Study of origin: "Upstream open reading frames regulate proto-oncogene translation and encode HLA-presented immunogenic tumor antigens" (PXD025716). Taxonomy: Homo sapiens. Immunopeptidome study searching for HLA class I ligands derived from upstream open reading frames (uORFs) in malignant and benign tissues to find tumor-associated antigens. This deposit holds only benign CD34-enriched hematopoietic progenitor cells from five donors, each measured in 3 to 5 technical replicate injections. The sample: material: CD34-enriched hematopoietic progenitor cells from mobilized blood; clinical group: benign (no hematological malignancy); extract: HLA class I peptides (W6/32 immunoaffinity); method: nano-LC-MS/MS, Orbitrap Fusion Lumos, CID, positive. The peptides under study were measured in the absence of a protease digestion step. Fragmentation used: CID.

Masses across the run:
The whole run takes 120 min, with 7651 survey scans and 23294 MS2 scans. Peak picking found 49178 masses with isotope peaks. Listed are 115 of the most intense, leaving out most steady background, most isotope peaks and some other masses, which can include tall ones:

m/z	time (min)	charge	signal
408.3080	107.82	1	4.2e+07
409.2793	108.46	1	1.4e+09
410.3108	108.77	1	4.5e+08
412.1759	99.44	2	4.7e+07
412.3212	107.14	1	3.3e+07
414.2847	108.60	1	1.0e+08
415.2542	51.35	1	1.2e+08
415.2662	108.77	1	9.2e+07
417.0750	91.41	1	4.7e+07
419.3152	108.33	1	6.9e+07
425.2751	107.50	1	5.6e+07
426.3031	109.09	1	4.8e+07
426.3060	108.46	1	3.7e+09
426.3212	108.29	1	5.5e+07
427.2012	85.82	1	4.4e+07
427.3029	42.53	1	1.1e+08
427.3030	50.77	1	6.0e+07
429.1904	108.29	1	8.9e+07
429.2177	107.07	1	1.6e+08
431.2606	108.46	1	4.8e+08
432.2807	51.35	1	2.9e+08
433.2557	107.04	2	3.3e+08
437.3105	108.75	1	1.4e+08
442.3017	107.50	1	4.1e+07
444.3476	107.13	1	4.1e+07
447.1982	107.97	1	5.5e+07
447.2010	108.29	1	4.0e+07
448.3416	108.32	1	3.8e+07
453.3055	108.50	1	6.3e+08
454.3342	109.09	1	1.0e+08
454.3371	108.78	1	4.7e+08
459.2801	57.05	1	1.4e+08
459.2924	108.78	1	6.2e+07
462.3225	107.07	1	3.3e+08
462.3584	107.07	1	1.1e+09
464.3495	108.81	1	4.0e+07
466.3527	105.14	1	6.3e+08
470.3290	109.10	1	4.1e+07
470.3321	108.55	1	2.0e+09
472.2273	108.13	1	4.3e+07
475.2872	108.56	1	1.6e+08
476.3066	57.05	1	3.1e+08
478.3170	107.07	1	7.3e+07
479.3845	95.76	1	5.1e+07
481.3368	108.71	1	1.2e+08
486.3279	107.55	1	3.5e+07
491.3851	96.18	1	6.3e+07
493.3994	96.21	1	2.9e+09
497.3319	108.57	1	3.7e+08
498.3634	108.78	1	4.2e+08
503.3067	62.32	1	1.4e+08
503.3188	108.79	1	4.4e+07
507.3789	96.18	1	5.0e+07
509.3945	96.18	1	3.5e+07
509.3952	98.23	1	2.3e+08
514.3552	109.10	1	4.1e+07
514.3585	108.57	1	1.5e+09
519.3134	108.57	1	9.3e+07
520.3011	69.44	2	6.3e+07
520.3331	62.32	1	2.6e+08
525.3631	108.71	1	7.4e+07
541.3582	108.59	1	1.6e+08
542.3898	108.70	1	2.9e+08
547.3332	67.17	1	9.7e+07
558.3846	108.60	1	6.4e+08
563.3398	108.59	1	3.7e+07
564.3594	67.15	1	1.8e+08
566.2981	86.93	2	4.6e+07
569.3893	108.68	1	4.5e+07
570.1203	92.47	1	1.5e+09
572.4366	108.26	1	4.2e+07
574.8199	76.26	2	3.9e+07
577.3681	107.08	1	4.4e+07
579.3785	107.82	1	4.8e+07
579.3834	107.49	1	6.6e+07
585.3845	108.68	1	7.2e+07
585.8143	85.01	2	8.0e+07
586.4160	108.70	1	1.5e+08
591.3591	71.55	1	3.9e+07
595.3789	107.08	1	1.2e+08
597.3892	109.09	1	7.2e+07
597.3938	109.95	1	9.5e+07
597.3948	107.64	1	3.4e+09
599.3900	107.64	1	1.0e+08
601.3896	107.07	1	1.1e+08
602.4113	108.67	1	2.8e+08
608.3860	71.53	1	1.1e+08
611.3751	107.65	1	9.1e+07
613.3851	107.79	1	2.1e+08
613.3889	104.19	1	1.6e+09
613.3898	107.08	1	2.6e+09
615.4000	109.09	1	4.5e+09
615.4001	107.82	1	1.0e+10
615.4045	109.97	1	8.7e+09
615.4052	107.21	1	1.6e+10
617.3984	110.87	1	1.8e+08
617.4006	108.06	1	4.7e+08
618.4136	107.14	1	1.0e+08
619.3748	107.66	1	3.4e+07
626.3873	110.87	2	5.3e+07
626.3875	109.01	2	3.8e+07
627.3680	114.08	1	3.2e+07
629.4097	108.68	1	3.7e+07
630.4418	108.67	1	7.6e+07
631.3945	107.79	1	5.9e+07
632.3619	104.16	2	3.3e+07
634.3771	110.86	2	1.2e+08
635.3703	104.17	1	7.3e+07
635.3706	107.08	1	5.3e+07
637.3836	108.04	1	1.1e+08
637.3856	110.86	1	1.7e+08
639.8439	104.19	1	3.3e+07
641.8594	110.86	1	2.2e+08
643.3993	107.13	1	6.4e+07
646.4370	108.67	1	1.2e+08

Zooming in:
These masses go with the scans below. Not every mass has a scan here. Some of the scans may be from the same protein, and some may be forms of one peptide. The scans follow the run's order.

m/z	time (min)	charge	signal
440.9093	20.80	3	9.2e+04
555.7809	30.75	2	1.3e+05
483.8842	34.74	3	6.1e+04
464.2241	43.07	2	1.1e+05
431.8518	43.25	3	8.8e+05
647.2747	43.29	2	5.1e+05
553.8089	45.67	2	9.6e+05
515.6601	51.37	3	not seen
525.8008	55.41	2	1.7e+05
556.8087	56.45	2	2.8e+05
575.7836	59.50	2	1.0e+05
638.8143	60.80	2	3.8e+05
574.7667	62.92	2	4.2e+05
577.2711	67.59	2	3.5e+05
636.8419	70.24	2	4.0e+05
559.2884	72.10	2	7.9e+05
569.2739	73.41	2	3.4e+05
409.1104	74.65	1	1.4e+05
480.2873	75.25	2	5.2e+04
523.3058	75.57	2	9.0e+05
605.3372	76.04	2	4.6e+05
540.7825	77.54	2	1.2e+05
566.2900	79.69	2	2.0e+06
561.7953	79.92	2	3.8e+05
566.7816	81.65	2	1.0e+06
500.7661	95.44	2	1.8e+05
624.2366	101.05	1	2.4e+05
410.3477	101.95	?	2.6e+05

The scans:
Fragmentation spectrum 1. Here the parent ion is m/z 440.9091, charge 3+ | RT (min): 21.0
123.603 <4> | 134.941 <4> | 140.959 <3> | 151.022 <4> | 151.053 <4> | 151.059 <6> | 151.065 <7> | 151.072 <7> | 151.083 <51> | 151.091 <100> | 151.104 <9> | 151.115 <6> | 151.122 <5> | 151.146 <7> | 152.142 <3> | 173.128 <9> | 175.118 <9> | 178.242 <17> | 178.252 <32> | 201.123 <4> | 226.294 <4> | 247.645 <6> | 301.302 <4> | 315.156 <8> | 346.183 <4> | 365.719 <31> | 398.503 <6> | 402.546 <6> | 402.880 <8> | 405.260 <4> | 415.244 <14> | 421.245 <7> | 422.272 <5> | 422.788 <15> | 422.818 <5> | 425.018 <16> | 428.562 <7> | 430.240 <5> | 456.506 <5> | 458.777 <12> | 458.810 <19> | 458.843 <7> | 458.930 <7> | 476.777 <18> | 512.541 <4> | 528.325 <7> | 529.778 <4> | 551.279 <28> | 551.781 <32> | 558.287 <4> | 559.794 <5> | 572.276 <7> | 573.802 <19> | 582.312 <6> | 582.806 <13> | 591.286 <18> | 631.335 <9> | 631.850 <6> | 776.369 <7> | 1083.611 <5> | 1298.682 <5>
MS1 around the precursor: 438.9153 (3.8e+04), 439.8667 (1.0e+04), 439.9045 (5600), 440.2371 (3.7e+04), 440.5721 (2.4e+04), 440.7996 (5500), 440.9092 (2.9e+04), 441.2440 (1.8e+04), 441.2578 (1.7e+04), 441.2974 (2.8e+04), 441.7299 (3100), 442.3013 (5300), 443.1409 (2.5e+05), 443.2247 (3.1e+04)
Interpretation: RAFSEGQITRR (99%)
Assigned peaks:
- 175.118: y_1
- 365.719: y_6++
- 415.244: y_3-NH3
- 430.240: y_7++
- 528.325: y_4-NH3
- 573.802: b_10++
- 582.806: y_10++
- 591.286: b_5
- 776.369: b_7

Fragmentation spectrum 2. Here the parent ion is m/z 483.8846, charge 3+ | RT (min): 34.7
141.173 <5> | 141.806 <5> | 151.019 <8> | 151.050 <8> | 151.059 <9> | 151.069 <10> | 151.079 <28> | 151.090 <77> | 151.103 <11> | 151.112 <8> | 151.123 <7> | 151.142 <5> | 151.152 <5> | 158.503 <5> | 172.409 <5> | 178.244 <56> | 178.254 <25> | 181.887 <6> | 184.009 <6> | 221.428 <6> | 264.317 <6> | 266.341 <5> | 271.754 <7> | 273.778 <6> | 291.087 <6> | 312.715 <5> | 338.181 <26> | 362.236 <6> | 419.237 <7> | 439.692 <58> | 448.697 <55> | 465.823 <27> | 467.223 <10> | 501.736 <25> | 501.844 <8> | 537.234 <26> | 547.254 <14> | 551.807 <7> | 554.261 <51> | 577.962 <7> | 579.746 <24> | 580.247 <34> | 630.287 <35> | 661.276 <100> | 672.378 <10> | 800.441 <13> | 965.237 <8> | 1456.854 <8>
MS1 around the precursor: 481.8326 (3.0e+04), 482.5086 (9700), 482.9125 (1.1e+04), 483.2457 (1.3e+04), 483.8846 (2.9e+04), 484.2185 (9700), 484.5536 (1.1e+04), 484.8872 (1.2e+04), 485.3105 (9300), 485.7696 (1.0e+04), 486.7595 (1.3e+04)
Interpretation: KYFDEHYEYR (99%)
Assigned peaks:
- 338.181: y_2
- 439.692: y_6-H2O++
- 448.697: y_6++
- 467.223: y_3
- 537.234: b_4-NH3
- 554.261: b_4
- 579.746: y_8++
- 580.247: y_8++ 13C
- 630.287: y_4
- 661.276: y_9++

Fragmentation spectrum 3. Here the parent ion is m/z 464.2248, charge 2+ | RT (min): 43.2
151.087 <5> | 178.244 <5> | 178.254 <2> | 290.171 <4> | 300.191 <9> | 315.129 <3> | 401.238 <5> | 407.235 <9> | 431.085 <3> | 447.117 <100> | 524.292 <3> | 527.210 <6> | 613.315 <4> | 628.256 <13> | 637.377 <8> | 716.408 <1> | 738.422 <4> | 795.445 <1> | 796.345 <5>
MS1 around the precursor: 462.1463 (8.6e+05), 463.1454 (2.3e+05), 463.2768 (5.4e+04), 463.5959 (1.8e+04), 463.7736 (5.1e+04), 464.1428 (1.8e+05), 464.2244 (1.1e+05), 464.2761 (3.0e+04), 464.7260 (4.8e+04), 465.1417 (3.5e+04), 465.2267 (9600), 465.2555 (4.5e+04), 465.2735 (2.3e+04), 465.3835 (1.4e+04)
Interpretation: AENPDTPAL (99%)
Assigned peaks:
- 300.191: y_3
- 315.129: b_3
- 401.238: y_4
- 527.210: b_5
- 613.315: y_6
- 628.256: b_6
- 796.345: b_8
Looks chimeric with: RPNGVITGL [z=2] - y_3 290.171, b_5 524.292, b_6 637.377, b_7 738.422, b_8 795.445

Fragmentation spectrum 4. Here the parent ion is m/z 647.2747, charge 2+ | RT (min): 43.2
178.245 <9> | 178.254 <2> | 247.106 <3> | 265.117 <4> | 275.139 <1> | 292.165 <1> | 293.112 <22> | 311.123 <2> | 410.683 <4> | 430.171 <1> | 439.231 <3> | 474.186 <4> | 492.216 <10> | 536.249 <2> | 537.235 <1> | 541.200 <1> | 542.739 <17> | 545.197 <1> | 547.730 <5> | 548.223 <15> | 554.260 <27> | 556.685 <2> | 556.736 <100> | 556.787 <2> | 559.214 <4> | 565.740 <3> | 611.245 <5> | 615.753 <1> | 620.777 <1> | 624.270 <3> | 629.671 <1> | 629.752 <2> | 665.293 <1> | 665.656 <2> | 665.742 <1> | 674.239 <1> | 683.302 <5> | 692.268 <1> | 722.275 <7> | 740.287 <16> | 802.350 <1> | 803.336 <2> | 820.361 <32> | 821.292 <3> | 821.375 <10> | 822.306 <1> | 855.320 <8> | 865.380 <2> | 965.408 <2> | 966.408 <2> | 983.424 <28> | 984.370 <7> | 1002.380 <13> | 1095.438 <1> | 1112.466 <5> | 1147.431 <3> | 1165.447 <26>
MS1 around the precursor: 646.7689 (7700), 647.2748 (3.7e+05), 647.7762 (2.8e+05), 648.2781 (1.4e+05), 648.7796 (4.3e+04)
Compared with scan 2, the neutral mass is about 156.10 Da lighter. Shared peaks include that scan's b_4. Moved by the same mass: that scan's y_3 to 311.123 (y_2 here), y_4 to 474.186 (y_3 here).
Interpretation: KYFDEHYEY (99%)
Assigned peaks:
- 275.139: b_2-NH3
- 292.165: b_2
- 293.112: y_2-H2O
- 311.123: y_2
- 410.683: b_6++
- 430.171: int. EHY
- 439.231: b_3
- 474.186: y_3
- 492.216: b_7++
- 536.249: b_4-H2O
- 537.235: b_4-NH3
- 545.197: int. DEHY
- 547.730: b_8-H2O++
- 548.223: b_8-NH3++
- 554.260: b_4
- 556.736: b_8++
- 559.214: int. EHYE
- 611.245: y_4
- 665.293: b_5-H2O
- 683.302: b_5
- 722.275: y_5-H2O
- 740.287: y_5
- 802.350: b_6-H2O
- 803.336: b_6-NH3
- 820.361: b_6
- 855.320: y_6
- 965.408: b_7-H2O
- 966.408: b_7-H2O 13C
- 983.424: b_7
- 984.370: y_7-H2O
- 1002.380: y_7
- 1095.438: b_8-NH3
- 1112.466: b_8
- 1147.431: y_8-H2O
- 1165.447: y_8

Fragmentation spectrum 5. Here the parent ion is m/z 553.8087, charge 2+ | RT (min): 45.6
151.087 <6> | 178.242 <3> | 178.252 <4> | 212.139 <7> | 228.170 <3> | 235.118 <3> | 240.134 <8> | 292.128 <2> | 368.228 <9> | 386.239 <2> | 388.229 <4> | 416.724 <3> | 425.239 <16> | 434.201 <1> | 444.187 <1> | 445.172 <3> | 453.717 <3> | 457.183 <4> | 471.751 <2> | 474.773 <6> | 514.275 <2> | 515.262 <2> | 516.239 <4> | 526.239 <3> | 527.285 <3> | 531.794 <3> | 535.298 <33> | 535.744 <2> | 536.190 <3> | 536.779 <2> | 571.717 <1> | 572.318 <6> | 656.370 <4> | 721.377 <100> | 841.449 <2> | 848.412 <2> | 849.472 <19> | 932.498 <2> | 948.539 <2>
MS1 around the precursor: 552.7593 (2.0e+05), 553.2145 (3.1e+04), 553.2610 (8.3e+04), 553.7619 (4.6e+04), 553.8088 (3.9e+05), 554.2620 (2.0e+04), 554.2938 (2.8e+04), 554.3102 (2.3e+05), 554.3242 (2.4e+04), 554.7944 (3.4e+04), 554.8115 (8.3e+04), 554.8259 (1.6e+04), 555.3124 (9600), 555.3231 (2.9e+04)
Interpretation: GTVKWFNVR (99%)
Assigned peaks:
- 228.170: int. VK
- 240.134: b_3-H2O
- 368.228: b_4-H2O
- 386.239: b_4
- 388.229: y_3
- 416.724: y_6-NH3++
- 425.239: y_6++
- 474.773: y_7++
- 535.298: y_4
- 572.318: b_5
- 721.377: y_5
- 849.472: y_6
- 932.498: b_8
- 948.539: y_7

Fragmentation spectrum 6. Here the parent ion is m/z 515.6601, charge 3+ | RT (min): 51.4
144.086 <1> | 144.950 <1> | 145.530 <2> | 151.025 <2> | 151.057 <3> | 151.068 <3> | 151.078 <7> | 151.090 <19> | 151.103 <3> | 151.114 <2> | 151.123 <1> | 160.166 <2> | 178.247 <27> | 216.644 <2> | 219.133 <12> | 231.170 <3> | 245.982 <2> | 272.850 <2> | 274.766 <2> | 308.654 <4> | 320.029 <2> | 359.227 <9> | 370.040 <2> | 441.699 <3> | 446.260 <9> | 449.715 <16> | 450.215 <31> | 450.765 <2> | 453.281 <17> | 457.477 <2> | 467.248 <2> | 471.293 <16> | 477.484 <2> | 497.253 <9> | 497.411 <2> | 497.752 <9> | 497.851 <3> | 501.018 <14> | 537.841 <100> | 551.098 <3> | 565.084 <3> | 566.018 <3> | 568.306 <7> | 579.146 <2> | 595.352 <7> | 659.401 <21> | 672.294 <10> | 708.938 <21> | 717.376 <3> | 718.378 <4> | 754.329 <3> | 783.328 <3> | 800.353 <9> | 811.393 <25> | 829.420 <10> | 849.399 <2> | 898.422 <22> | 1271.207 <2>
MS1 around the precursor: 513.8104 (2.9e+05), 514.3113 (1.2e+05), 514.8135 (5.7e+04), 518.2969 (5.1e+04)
Interpretation: KVKDLRQYLILR (90%)
Assigned peaks:
- 453.281: b_4-H2O
- 471.293: b_4
- 537.841: y_8++
- 595.352: y_9++
- 659.401: y_10++
- 708.938: y_11++

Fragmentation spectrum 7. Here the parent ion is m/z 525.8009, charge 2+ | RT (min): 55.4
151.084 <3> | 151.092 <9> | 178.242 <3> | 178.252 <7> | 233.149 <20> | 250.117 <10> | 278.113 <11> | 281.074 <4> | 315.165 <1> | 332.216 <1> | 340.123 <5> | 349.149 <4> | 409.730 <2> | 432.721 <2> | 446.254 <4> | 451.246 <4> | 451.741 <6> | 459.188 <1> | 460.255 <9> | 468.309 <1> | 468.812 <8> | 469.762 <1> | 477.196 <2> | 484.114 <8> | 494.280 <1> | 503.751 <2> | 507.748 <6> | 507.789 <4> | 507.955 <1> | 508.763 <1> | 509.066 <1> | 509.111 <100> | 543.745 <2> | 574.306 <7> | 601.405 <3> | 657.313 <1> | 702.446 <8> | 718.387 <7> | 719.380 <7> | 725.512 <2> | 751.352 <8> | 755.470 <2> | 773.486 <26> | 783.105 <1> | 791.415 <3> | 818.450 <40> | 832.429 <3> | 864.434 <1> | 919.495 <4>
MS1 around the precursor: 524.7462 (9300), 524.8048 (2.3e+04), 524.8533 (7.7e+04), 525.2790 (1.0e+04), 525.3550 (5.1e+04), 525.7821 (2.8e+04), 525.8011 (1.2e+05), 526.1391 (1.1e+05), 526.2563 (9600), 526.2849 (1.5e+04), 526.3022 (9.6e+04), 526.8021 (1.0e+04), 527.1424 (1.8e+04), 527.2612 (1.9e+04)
Interpretation: NYATRIVTL (99%)
Assigned peaks:
- 233.149: y_2
- 250.117: a_2
- 278.113: b_2
- 332.216: y_3
- 349.149: b_3
- 409.730: b_7++
- 451.246: b_8-H2O++
- 451.741: b_8-NH3++
- 460.255: b_8++
- 601.405: y_5
- 702.446: y_6
- 719.380: b_6
- 755.470: y_7-H2O
- 773.486: y_7
- 818.450: b_7
- 919.495: b_8

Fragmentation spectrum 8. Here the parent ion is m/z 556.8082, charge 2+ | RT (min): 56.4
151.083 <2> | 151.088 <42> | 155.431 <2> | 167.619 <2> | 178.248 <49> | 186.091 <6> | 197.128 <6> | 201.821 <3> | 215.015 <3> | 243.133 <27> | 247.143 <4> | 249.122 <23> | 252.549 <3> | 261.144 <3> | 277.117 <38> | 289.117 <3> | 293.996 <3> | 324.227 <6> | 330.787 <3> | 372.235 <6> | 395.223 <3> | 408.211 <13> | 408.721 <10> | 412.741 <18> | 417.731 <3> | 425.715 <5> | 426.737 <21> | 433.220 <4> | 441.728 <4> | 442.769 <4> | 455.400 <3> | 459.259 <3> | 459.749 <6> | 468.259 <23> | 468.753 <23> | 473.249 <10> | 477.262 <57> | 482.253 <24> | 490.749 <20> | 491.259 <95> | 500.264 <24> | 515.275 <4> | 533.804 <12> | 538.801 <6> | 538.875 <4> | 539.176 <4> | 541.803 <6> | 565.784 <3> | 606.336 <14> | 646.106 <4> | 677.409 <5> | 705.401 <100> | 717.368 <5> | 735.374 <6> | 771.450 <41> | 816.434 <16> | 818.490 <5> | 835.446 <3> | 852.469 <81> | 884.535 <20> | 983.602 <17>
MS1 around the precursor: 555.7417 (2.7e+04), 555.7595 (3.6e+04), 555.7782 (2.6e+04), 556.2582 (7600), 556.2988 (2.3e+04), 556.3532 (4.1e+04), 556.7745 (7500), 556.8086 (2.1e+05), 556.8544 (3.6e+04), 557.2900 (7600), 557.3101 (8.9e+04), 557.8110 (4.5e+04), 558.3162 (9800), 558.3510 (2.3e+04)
Interpretation: SRKSFVFEL (99%)
Assigned peaks:
- 243.133: y_2-H2O
- 247.143: int. FV
- 249.122: int. FE-CO
- 261.144: y_2
- 277.117: int. FE
- 372.235: b_3
- 408.211: y_3
- 417.731: b_7-H2O++
- 426.737: b_7++
- 482.253: b_8-H2O++
- 491.259: b_8++
- 606.336: b_5
- 677.409: a_6
- 705.401: b_6
- 835.446: b_7-NH3
- 852.469: b_7

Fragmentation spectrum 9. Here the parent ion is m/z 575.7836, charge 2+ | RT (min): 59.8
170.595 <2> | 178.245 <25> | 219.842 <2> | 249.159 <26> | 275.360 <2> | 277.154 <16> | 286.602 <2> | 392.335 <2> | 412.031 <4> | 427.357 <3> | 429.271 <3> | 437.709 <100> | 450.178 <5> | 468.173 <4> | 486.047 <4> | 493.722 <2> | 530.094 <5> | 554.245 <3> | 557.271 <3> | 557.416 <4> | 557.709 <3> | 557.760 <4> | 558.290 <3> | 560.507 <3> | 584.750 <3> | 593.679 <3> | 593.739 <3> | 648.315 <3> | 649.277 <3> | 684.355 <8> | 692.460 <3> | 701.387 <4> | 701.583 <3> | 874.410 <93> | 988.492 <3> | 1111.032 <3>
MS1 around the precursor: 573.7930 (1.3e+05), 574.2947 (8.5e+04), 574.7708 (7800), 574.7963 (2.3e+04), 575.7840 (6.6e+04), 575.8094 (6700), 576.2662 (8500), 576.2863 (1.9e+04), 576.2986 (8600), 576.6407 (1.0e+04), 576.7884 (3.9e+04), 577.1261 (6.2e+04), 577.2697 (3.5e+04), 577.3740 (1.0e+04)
Interpretation: IYPEVVHM(+15.99)F (90%)
Assigned peaks:
- 249.159: a_2
- 277.154: b_2
- 437.709: y_7++
- 450.178: y_3
- 648.315: y_5
- 701.387: b_6
- 874.410: y_7

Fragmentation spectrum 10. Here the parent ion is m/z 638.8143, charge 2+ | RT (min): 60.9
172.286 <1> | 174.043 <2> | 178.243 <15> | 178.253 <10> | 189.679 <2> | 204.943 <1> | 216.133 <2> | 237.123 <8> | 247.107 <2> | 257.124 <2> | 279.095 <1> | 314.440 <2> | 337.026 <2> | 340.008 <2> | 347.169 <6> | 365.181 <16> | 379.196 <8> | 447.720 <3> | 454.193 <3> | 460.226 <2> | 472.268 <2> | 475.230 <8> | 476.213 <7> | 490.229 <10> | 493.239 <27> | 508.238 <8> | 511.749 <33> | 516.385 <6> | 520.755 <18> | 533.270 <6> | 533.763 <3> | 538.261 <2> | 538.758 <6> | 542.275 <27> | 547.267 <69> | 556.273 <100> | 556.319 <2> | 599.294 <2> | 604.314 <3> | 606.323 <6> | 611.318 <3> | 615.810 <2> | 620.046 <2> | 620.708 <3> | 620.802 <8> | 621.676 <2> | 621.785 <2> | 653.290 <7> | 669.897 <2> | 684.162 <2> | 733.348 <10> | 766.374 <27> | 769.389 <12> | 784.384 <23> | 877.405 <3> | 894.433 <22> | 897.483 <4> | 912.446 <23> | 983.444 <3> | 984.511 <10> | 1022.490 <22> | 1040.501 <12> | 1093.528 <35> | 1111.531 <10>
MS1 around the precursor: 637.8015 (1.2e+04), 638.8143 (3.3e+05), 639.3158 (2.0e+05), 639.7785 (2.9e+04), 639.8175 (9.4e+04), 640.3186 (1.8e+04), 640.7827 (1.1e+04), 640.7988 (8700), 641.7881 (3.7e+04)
Interpretation: EYSKYLQQAF (99%)
Assigned peaks:
- 216.133: int. SK
- 237.123: y_2
- 257.124: int. QQ
- 347.169: y_3-H2O
- 365.181: y_3
- 379.196: int. YSK
- 447.720: b_7-H2O++
- 475.230: y_4-H2O
- 476.213: y_4-NH3
- 490.229: b_4-H2O
- 493.239: y_4
- 508.238: b_4
- 511.749: b_8-H2O++
- 520.755: b_8++
- 533.270: int. YLQQ
- 547.267: b_9-H2O++
- 556.273: b_9++
- 606.323: y_5
- 653.290: b_5-H2O
- 766.374: b_6-H2O
- 769.389: y_6
- 784.384: b_6
- 894.433: b_7-H2O
- 897.483: y_7
- 912.446: b_7
- 984.511: y_8
- 1022.490: b_8-H2O
- 1040.501: b_8
- 1093.528: b_9-H2O
- 1111.531: b_9

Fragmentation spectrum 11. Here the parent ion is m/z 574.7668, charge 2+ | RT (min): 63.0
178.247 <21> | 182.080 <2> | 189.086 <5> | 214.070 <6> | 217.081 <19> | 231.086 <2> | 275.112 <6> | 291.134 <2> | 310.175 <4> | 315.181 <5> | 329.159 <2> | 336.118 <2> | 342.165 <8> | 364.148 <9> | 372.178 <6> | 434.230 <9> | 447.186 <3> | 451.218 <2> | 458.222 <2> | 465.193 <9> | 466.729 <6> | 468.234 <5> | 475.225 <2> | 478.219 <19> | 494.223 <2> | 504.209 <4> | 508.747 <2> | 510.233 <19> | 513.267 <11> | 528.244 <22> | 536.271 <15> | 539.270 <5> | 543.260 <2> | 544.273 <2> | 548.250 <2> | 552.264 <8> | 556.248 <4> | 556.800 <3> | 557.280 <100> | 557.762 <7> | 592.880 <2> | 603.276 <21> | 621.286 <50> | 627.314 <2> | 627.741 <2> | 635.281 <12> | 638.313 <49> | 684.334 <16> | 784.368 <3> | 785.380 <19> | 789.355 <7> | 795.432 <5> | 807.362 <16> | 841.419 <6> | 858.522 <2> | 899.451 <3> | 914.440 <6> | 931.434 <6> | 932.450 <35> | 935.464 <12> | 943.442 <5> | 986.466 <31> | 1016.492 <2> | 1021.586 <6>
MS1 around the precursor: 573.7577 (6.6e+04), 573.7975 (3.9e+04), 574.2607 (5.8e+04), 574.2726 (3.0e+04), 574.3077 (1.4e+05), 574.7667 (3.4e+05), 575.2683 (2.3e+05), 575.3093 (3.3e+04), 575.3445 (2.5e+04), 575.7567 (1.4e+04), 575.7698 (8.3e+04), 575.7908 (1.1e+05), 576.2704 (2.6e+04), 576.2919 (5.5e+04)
Interpretation: ESFVSAGFASF (90%)
Assigned peaks:
- 189.086: a_2
- 217.081: b_2
- 364.148: b_3
- 510.233: y_5-H2O
- 528.244: y_5
- 603.276: b_6-H2O
- 621.286: b_6
- 785.380: y_8
- 807.362: b_8-H2O
- 914.440: y_9-H2O
- 932.450: y_9

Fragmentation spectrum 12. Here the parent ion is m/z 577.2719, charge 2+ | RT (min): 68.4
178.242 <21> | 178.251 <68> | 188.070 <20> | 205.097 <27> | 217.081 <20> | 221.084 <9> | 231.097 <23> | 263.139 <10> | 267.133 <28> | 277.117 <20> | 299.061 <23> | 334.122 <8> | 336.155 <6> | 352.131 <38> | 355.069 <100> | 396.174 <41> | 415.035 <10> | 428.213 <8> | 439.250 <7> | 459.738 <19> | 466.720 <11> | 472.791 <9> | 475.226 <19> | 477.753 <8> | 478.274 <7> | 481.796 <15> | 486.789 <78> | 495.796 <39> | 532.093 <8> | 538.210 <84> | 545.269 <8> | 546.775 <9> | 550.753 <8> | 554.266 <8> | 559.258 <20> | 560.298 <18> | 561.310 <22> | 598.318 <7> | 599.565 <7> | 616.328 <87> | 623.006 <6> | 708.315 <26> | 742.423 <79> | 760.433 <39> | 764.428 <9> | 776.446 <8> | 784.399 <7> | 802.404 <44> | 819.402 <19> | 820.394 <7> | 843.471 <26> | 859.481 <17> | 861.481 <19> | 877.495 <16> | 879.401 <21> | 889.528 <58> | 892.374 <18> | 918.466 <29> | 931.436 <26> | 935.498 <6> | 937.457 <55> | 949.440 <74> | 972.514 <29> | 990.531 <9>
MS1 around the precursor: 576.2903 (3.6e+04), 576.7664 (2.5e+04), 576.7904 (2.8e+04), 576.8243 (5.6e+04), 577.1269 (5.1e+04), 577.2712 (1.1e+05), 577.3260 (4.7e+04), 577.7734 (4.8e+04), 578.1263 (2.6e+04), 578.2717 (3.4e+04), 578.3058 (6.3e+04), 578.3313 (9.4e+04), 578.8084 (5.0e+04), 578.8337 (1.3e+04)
Interpretation: SETKGIWM(+15.99)W (99%)
Assigned peaks:
- 205.097: y_1
- 217.081: b_2
- 334.122: y_2-H2O
- 352.131: y_2
- 428.213: b_4-H2O
- 475.226: b_8++
- 538.210: y_3
- 545.269: prec-CH4SO++
- 598.318: b_6-H2O
- 616.328: b_6
- 708.315: y_5
- 784.399: b_7-H2O
- 802.404: b_7
- 931.436: b_8-H2O
- 937.457: y_7
- 949.440: b_8

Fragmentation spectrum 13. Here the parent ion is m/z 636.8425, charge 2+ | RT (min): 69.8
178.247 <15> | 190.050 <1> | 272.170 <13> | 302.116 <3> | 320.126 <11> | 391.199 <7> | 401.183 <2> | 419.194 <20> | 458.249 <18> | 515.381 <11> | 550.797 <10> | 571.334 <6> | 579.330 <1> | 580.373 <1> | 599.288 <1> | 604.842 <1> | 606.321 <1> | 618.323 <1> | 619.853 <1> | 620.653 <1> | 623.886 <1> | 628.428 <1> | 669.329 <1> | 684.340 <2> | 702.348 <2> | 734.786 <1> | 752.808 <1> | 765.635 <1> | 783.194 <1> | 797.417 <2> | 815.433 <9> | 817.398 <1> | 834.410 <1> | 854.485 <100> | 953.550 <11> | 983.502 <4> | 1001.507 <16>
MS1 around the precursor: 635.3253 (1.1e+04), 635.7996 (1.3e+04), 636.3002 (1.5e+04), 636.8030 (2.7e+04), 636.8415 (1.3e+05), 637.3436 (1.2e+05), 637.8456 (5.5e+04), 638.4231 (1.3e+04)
Interpretation: ATM(+15.99)VPSVLWPR (99%)
Assigned peaks:
- 272.170: y_2
- 302.116: b_3-H2O
- 320.126: b_3
- 391.199: a_4
- 401.183: b_4-H2O
- 419.194: b_4
- 458.249: y_3
- 550.797: y_9++
- 571.334: y_4
- 604.842: prec-CH4SO++
- 684.340: b_7-H2O
- 702.348: b_7
- 797.417: b_8-H2O
- 815.433: b_8
- 854.485: y_7
- 953.550: y_8
- 983.502: b_9-H2O
- 1001.507: b_9

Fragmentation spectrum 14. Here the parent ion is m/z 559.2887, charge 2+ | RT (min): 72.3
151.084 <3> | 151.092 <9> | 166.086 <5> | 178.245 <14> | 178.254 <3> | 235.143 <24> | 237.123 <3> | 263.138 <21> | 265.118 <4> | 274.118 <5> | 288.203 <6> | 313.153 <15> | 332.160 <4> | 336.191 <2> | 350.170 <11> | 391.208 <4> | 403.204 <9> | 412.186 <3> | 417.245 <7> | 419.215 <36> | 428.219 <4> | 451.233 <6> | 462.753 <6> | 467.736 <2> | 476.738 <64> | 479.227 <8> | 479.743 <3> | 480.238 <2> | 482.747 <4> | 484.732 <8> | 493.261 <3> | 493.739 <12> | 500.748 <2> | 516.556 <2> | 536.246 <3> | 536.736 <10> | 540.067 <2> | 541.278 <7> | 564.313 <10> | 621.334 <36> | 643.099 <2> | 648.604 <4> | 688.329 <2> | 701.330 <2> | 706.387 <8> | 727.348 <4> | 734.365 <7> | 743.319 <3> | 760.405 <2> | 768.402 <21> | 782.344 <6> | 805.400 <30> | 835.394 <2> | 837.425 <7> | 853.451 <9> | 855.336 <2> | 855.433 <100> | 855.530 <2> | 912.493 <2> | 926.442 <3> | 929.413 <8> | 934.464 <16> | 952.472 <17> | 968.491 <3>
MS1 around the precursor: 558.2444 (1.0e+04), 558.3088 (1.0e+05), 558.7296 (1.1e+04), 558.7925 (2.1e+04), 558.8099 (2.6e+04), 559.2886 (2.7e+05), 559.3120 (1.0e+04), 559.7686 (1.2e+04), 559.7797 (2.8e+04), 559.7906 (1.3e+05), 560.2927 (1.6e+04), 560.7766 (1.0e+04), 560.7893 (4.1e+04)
Interpretation: VYSFGFERL (99%)
Assigned peaks:
- 235.143: a_2
- 263.138: b_2
- 288.203: y_2
- 332.160: b_3-H2O
- 350.170: b_3
- 417.245: y_3
- 419.215: y_7-H2O++
- 428.219: y_7++
- 479.227: b_4-H2O
- 484.732: b_8-H2O++
- 493.739: b_8++
- 500.748: y_8-H2O++
- 536.246: b_5-H2O
- 564.313: y_4
- 621.334: y_5
- 701.330: b_6
- 768.402: y_6
- 837.425: y_7-H2O
- 855.433: y_7
Looks chimeric with: RYAPM(+15.99)VAFF [z=2] - y_1 166.086, y_2 313.153, b_3 391.208, y_6 727.348, b_6 734.365, b_7 805.400, b_8 952.472

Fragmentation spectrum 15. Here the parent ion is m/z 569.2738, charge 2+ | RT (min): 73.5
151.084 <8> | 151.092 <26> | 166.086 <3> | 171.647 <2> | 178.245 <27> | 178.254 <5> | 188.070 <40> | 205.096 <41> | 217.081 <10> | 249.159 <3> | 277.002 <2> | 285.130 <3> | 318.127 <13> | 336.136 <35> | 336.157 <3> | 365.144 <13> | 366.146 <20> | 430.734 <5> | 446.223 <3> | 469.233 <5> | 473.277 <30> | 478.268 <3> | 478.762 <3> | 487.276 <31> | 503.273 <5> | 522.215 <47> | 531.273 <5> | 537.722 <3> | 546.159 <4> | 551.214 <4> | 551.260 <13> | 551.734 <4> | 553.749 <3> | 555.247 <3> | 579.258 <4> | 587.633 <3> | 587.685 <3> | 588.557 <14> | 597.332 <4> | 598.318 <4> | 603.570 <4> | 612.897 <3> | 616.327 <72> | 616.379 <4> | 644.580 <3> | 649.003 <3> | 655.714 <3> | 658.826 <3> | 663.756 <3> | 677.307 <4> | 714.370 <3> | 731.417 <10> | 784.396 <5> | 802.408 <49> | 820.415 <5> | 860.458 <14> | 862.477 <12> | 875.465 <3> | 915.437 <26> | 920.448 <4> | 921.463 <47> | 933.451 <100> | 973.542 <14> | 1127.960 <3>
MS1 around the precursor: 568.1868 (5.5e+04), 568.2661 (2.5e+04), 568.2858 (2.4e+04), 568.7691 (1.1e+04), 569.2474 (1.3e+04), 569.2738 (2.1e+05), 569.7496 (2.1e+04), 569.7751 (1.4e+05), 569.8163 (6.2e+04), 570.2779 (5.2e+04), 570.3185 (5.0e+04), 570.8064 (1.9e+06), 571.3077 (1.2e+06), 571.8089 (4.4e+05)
Relative to scan 12, this peptide measures about 16.00 Da lighter. Shared peaks include scan 12's b_2, b_6, b_7 and y_1. Shifted by that mass: that scan's b_8 to 933.451, y_2 to 336.136, y_3 to 522.215, y_7 to 921.463.
Interpretation: SETKGIWMW (99%)
Assigned peaks:
- 205.096: y_1
- 217.081: b_2
- 318.127: b_3
- 336.136: y_2
- 446.223: b_4
- 522.215: y_3
- 598.318: b_6-H2O
- 616.327: b_6
- 784.396: b_7-H2O
- 802.408: b_7
- 820.415: y_6
- 915.437: b_8-H2O
- 921.463: y_7
- 933.451: b_8

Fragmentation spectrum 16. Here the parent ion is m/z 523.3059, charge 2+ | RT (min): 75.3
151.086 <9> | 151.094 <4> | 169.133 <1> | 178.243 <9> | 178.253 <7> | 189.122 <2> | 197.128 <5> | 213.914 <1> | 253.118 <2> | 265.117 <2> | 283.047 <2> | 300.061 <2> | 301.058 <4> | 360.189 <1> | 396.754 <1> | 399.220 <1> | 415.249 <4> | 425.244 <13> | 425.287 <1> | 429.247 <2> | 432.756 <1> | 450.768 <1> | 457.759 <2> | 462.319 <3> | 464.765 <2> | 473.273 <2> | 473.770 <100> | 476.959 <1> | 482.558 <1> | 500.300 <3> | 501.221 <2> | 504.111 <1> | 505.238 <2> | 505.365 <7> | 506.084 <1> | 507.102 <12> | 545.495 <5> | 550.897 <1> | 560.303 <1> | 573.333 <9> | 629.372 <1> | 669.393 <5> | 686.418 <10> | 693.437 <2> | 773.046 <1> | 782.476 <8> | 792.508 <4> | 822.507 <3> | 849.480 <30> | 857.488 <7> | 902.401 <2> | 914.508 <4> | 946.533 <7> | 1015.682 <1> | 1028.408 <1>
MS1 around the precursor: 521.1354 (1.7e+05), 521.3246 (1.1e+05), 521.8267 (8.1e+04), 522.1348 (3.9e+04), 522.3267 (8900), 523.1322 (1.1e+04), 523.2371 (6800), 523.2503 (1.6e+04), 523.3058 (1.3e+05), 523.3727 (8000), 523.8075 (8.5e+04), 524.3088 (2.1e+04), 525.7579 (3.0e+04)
Interpretation: VPYLRDLGL (99%)
Assigned peaks:
- 169.133: a_2
- 189.122: y_2
- 197.128: b_2
- 360.189: b_3
- 399.220: y_4-H2O
- 425.244: y_7++
- 429.247: b_7++
- 457.759: b_8++
- 464.765: y_8-H2O++
- 473.273: b_4
- 473.770: y_8++
- 573.333: y_5
- 629.372: b_5
- 669.393: y_6-NH3
- 686.418: y_6
- 849.480: y_7
- 857.488: b_7
- 914.508: b_8
- 946.533: y_8

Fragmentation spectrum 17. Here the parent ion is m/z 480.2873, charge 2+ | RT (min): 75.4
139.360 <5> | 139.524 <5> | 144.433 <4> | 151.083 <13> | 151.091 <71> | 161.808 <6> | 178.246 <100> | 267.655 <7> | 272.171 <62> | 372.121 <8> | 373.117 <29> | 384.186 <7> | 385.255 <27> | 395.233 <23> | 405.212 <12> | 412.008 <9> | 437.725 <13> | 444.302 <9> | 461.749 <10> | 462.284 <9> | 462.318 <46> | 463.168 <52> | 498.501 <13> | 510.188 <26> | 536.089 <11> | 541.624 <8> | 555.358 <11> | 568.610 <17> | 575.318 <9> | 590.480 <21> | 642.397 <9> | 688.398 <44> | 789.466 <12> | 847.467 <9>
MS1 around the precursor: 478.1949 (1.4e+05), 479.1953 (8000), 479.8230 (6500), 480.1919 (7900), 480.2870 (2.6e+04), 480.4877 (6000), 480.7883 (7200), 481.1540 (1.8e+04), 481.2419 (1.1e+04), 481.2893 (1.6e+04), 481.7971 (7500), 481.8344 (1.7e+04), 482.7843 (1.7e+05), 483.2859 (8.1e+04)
Interpretation: GLFSGLIPR (99%)
Assigned peaks:
- 272.171: y_2
- 385.255: y_3
- 395.233: y_7++
- 405.212: b_4
- 555.358: y_5
- 575.318: b_6
- 642.397: y_6
- 688.398: b_7
- 789.466: y_7

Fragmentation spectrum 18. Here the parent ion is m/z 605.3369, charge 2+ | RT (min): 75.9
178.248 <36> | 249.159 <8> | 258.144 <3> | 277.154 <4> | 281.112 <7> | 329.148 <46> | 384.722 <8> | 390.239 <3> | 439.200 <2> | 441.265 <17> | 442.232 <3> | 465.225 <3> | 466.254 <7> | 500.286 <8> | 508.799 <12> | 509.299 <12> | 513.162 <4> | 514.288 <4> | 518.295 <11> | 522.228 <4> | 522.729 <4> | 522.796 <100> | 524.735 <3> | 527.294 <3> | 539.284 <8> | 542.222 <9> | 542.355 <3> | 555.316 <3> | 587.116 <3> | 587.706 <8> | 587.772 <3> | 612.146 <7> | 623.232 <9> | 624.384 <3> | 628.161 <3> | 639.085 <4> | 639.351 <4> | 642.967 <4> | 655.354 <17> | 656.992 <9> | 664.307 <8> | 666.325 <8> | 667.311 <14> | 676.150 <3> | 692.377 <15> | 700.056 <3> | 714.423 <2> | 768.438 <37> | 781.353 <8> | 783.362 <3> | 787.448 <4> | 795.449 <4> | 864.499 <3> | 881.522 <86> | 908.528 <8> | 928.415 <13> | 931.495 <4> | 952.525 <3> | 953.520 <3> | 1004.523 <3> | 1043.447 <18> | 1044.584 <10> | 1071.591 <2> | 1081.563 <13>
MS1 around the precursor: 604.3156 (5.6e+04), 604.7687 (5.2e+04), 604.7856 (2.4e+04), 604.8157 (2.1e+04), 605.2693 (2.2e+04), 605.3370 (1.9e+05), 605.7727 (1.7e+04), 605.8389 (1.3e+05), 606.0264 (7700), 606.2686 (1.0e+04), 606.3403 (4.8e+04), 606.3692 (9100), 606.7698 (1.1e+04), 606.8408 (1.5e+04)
Interpretation: KEFIHILYF (99%)
Assigned peaks:
- 249.159: int. LY-CO
- 258.144: b_2
- 277.154: int. LY
- 329.148: y_2
- 384.722: b_6++
- 390.239: int. ILY
- 441.265: b_7++
- 442.232: y_3
- 500.286: b_4-H2O
- 514.288: b_8-NH3++
- 518.295: b_4
- 522.796: b_8++
- 527.294: int. HILY
- 555.316: y_4
- 655.354: b_5
- 692.377: y_5
- 768.438: b_6
- 864.499: b_7-NH3
- 881.522: b_7
- 952.525: y_7
- 953.520: y_7 13C
- 1044.584: b_8
- 1081.563: y_8
Looks chimeric with: KYM(+15.99)DINFDF [z=2] - y_2 281.112, b_3 439.200, y_4 542.222, b_5 667.311, b_6 781.353, b_7 928.415, b_8 1043.447

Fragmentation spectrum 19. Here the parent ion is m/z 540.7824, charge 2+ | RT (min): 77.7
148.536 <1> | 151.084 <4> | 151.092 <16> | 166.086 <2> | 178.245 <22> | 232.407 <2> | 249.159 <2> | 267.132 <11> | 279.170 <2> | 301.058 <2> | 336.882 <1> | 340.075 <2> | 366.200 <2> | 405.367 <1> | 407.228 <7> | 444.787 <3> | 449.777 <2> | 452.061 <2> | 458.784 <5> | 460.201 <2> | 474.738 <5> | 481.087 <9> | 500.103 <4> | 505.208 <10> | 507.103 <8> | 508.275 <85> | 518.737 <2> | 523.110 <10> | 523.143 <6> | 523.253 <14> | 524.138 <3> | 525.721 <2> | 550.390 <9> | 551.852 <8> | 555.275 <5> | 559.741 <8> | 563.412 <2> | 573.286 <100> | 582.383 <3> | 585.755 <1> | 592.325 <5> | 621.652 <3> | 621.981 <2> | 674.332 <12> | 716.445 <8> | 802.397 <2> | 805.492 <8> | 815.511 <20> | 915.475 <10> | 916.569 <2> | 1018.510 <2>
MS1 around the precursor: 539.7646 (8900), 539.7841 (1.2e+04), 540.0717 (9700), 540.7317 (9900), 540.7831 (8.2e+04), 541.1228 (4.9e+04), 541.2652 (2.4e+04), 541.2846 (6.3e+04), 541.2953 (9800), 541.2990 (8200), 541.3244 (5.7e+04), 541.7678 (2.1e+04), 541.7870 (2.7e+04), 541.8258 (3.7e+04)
Interpretation: TTQEITQLF (95%)
Assigned peaks:
- 166.086: y_1
- 279.170: y_2
- 407.228: y_3
- 460.201: b_4
- 508.275: y_4
- 555.275: b_5-H2O
- 573.286: b_5
- 674.332: b_6
- 802.397: b_7
- 915.475: b_8
Looks chimeric with: LYGRLLVTF [z=2] - y_2 267.132, y_3 366.200, b_6 716.445, y_7 805.492, b_7 815.511

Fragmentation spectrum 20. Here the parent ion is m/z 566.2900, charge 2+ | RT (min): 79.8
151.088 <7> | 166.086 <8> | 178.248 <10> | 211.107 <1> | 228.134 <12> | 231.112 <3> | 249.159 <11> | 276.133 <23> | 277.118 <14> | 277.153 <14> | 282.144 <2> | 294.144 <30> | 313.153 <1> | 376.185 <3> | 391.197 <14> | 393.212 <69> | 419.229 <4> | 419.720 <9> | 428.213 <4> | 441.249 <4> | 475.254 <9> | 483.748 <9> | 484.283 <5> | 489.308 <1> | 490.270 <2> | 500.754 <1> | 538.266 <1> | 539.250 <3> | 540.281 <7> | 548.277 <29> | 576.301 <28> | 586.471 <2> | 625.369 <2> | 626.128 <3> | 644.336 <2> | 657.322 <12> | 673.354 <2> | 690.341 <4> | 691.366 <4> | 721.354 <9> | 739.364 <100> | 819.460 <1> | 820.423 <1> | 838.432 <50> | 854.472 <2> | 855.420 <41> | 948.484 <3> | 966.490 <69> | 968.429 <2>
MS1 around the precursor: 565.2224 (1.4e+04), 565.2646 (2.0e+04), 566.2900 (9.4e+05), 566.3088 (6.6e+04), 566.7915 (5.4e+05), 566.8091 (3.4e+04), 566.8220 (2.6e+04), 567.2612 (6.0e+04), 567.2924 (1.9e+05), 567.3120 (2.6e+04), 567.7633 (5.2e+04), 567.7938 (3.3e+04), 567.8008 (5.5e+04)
Interpretation: IYPTTYVQF (99%)
Assigned peaks:
- 166.086: y_1
- 228.134: int. VQ
- 249.159: a_2
- 276.133: y_2-H2O
- 277.118: y_2-NH3
- 277.153: b_2
- 294.144: y_2
- 376.185: y_3-NH3
- 391.197: int. YVQ
- 393.212: y_3
- 475.254: b_4
- 538.266: y_4-H2O
- 539.250: y_4-NH3
- 576.301: b_5
- 657.322: y_5
- 690.341: int. PTTYVQ
- 721.354: b_6-H2O
- 739.364: b_6
- 820.423: b_7-H2O
- 838.432: b_7
- 855.420: y_7
- 948.484: b_8-H2O
- 966.490: b_8

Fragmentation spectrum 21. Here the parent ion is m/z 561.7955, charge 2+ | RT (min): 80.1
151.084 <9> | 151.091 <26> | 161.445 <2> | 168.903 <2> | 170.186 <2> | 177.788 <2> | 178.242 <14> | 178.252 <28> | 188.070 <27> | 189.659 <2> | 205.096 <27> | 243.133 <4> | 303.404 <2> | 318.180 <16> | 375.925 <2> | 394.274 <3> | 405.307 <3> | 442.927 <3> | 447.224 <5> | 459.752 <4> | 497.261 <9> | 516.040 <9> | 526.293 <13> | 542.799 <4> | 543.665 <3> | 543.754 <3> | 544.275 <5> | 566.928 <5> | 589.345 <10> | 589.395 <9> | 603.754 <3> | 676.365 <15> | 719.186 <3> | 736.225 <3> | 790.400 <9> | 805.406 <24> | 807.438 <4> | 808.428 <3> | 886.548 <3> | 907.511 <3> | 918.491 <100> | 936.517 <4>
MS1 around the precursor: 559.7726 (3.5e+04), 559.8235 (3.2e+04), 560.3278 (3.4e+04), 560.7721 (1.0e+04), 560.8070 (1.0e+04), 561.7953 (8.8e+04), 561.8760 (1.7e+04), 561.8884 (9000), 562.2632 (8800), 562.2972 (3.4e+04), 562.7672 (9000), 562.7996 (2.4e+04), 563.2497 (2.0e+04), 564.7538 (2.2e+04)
Interpretation: GEKFTLEIW (99%)
Assigned peaks:
- 205.096: y_1
- 243.133: int. LE
- 318.180: y_2
- 447.224: y_3
- 459.752: b_8++
- 676.365: b_6
- 805.406: b_7
- 808.428: y_6
- 918.491: b_8
- 936.517: y_7

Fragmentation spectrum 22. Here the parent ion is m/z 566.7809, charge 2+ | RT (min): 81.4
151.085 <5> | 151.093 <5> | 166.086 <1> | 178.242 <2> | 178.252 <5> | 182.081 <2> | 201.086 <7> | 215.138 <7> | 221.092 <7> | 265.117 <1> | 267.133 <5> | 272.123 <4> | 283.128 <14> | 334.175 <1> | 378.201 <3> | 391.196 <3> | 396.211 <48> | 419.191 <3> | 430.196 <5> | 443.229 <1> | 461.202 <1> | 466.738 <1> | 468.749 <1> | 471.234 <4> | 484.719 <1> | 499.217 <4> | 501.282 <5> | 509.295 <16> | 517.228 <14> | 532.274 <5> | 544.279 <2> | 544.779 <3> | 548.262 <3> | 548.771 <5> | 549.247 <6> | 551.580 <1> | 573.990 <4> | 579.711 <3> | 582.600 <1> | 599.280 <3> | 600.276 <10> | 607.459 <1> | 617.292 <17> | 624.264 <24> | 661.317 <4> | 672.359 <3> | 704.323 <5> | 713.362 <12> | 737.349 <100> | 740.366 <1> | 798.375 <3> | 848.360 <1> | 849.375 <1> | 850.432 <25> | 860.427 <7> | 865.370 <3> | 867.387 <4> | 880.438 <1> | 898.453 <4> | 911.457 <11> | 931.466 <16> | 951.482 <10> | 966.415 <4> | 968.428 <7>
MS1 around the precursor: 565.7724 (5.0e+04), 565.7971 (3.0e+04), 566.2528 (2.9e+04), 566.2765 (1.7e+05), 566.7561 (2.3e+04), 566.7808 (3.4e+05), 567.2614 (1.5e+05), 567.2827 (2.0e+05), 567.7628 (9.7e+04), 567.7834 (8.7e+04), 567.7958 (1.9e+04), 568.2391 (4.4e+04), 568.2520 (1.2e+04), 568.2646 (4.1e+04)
Interpretation: AYPEYLITY (99%)
Assigned peaks:
- 182.081: y_1
- 215.138: int. IT
- 265.117: y_2-H2O
- 283.128: y_2
- 378.201: y_3-H2O
- 396.211: y_3
- 461.202: b_4
- 509.295: y_4
- 624.264: b_5
- 672.359: y_5
- 737.349: b_6
- 850.432: b_7
- 880.438: y_7-H2O
- 898.453: y_7
- 951.482: b_8
Looks chimeric with: TWTEVSYTF [z=2] - y_1 166.086, y_2 267.133, y_3 430.196, y_4 517.228, b_5 617.292, b_6 704.323, b_7 867.387, b_8 968.428

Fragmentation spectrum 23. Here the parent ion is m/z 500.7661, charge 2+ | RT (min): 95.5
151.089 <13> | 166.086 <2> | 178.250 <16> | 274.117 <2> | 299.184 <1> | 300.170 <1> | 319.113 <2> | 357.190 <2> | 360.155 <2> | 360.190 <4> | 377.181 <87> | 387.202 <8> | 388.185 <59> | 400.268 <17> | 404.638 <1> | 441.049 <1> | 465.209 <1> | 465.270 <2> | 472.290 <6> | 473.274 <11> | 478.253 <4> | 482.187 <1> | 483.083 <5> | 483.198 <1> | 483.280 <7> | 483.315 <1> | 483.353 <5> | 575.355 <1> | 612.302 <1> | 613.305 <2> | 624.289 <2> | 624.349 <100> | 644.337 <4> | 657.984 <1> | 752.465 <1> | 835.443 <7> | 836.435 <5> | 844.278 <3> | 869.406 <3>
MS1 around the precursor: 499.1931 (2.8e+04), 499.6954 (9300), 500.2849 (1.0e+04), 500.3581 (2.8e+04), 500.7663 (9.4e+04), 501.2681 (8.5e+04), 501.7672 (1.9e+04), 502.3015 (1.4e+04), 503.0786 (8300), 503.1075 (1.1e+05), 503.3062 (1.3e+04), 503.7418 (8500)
Interpretation: LWGPGLPNF (99%)
Assigned peaks:
- 166.086: y_1
- 300.170: b_2
- 357.190: b_3
- 360.155: y_3-NH3
- 377.181: y_3
- 624.349: b_6
- 644.337: y_6
- 835.443: b_8

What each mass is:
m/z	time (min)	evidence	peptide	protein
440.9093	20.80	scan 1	RAFSEGQITRR	CDCA7L
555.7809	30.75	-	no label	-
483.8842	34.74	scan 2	KYFDEHYEYR	CKS2
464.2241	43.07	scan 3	AENPDTPAL	CCDC88C
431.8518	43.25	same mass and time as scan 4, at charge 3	KYFDEHYEY	CKS2
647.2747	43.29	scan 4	KYFDEHYEY	CKS2
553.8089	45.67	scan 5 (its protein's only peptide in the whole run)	GTVKWFNVR	YBX1 (or a close relative) (rests on one peptide)
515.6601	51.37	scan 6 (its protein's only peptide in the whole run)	KVKDLRQYLILR	RNF34 (rests on one peptide)
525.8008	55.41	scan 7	NYATRIVTL	BIRC6
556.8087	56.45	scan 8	SRKSFVFEL	CCDC88C
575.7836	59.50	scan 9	IYPEVVHM(+15.99)F	PPP2R5C
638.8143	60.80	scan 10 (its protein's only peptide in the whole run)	EYSKYLQQAF	ZNF281 (rests on one peptide)
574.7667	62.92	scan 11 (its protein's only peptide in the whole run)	ESFVSAGFASF	EPHB3 (rests on one peptide)
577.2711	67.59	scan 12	SETKGIWM(+15.99)W	GBP4 (or a close relative)
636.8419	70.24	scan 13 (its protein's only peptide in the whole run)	ATM(+15.99)VPSVLWPR	ICAM3 (rests on one peptide)
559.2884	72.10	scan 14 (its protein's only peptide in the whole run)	VYSFGFERL	SLC30A6 (rests on one peptide)
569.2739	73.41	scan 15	SETKGIWMW	GBP4 (or a close relative)
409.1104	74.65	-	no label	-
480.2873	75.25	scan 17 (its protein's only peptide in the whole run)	GLFSGLIPR	SLC25A40 (rests on one peptide)
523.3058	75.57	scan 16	VPYLRDLGL	ABCG1
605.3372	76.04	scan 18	KEFIHILYF	ACTR10
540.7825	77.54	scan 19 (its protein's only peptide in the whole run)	TTQEITQLF	STX16 (rests on one peptide)
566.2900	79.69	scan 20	IYPTTYVQF	MYADM
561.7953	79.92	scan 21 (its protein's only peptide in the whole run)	GEKFTLEIW	ARFGEF1 (rests on one peptide)
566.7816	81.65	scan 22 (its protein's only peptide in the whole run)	AYPEYLITY	TNKS (or a close relative) (rests on one peptide)
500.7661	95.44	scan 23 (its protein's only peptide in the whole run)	LWGPGLPNF	PML (rests on one peptide)
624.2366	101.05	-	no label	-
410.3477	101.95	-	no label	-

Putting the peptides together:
- Scans 2 and 4: 2 peptides of Cyclin-dependent kinases regulatory subunit 2 (CKS2, P33552). These scans cover residues 11-20 of its 79 residues.
- Scans 3 and 8: 2 peptides of Protein Daple (CCDC88C, Q9P219). These scans cover residues 449-457 and 1455-1463 of its 2028 residues.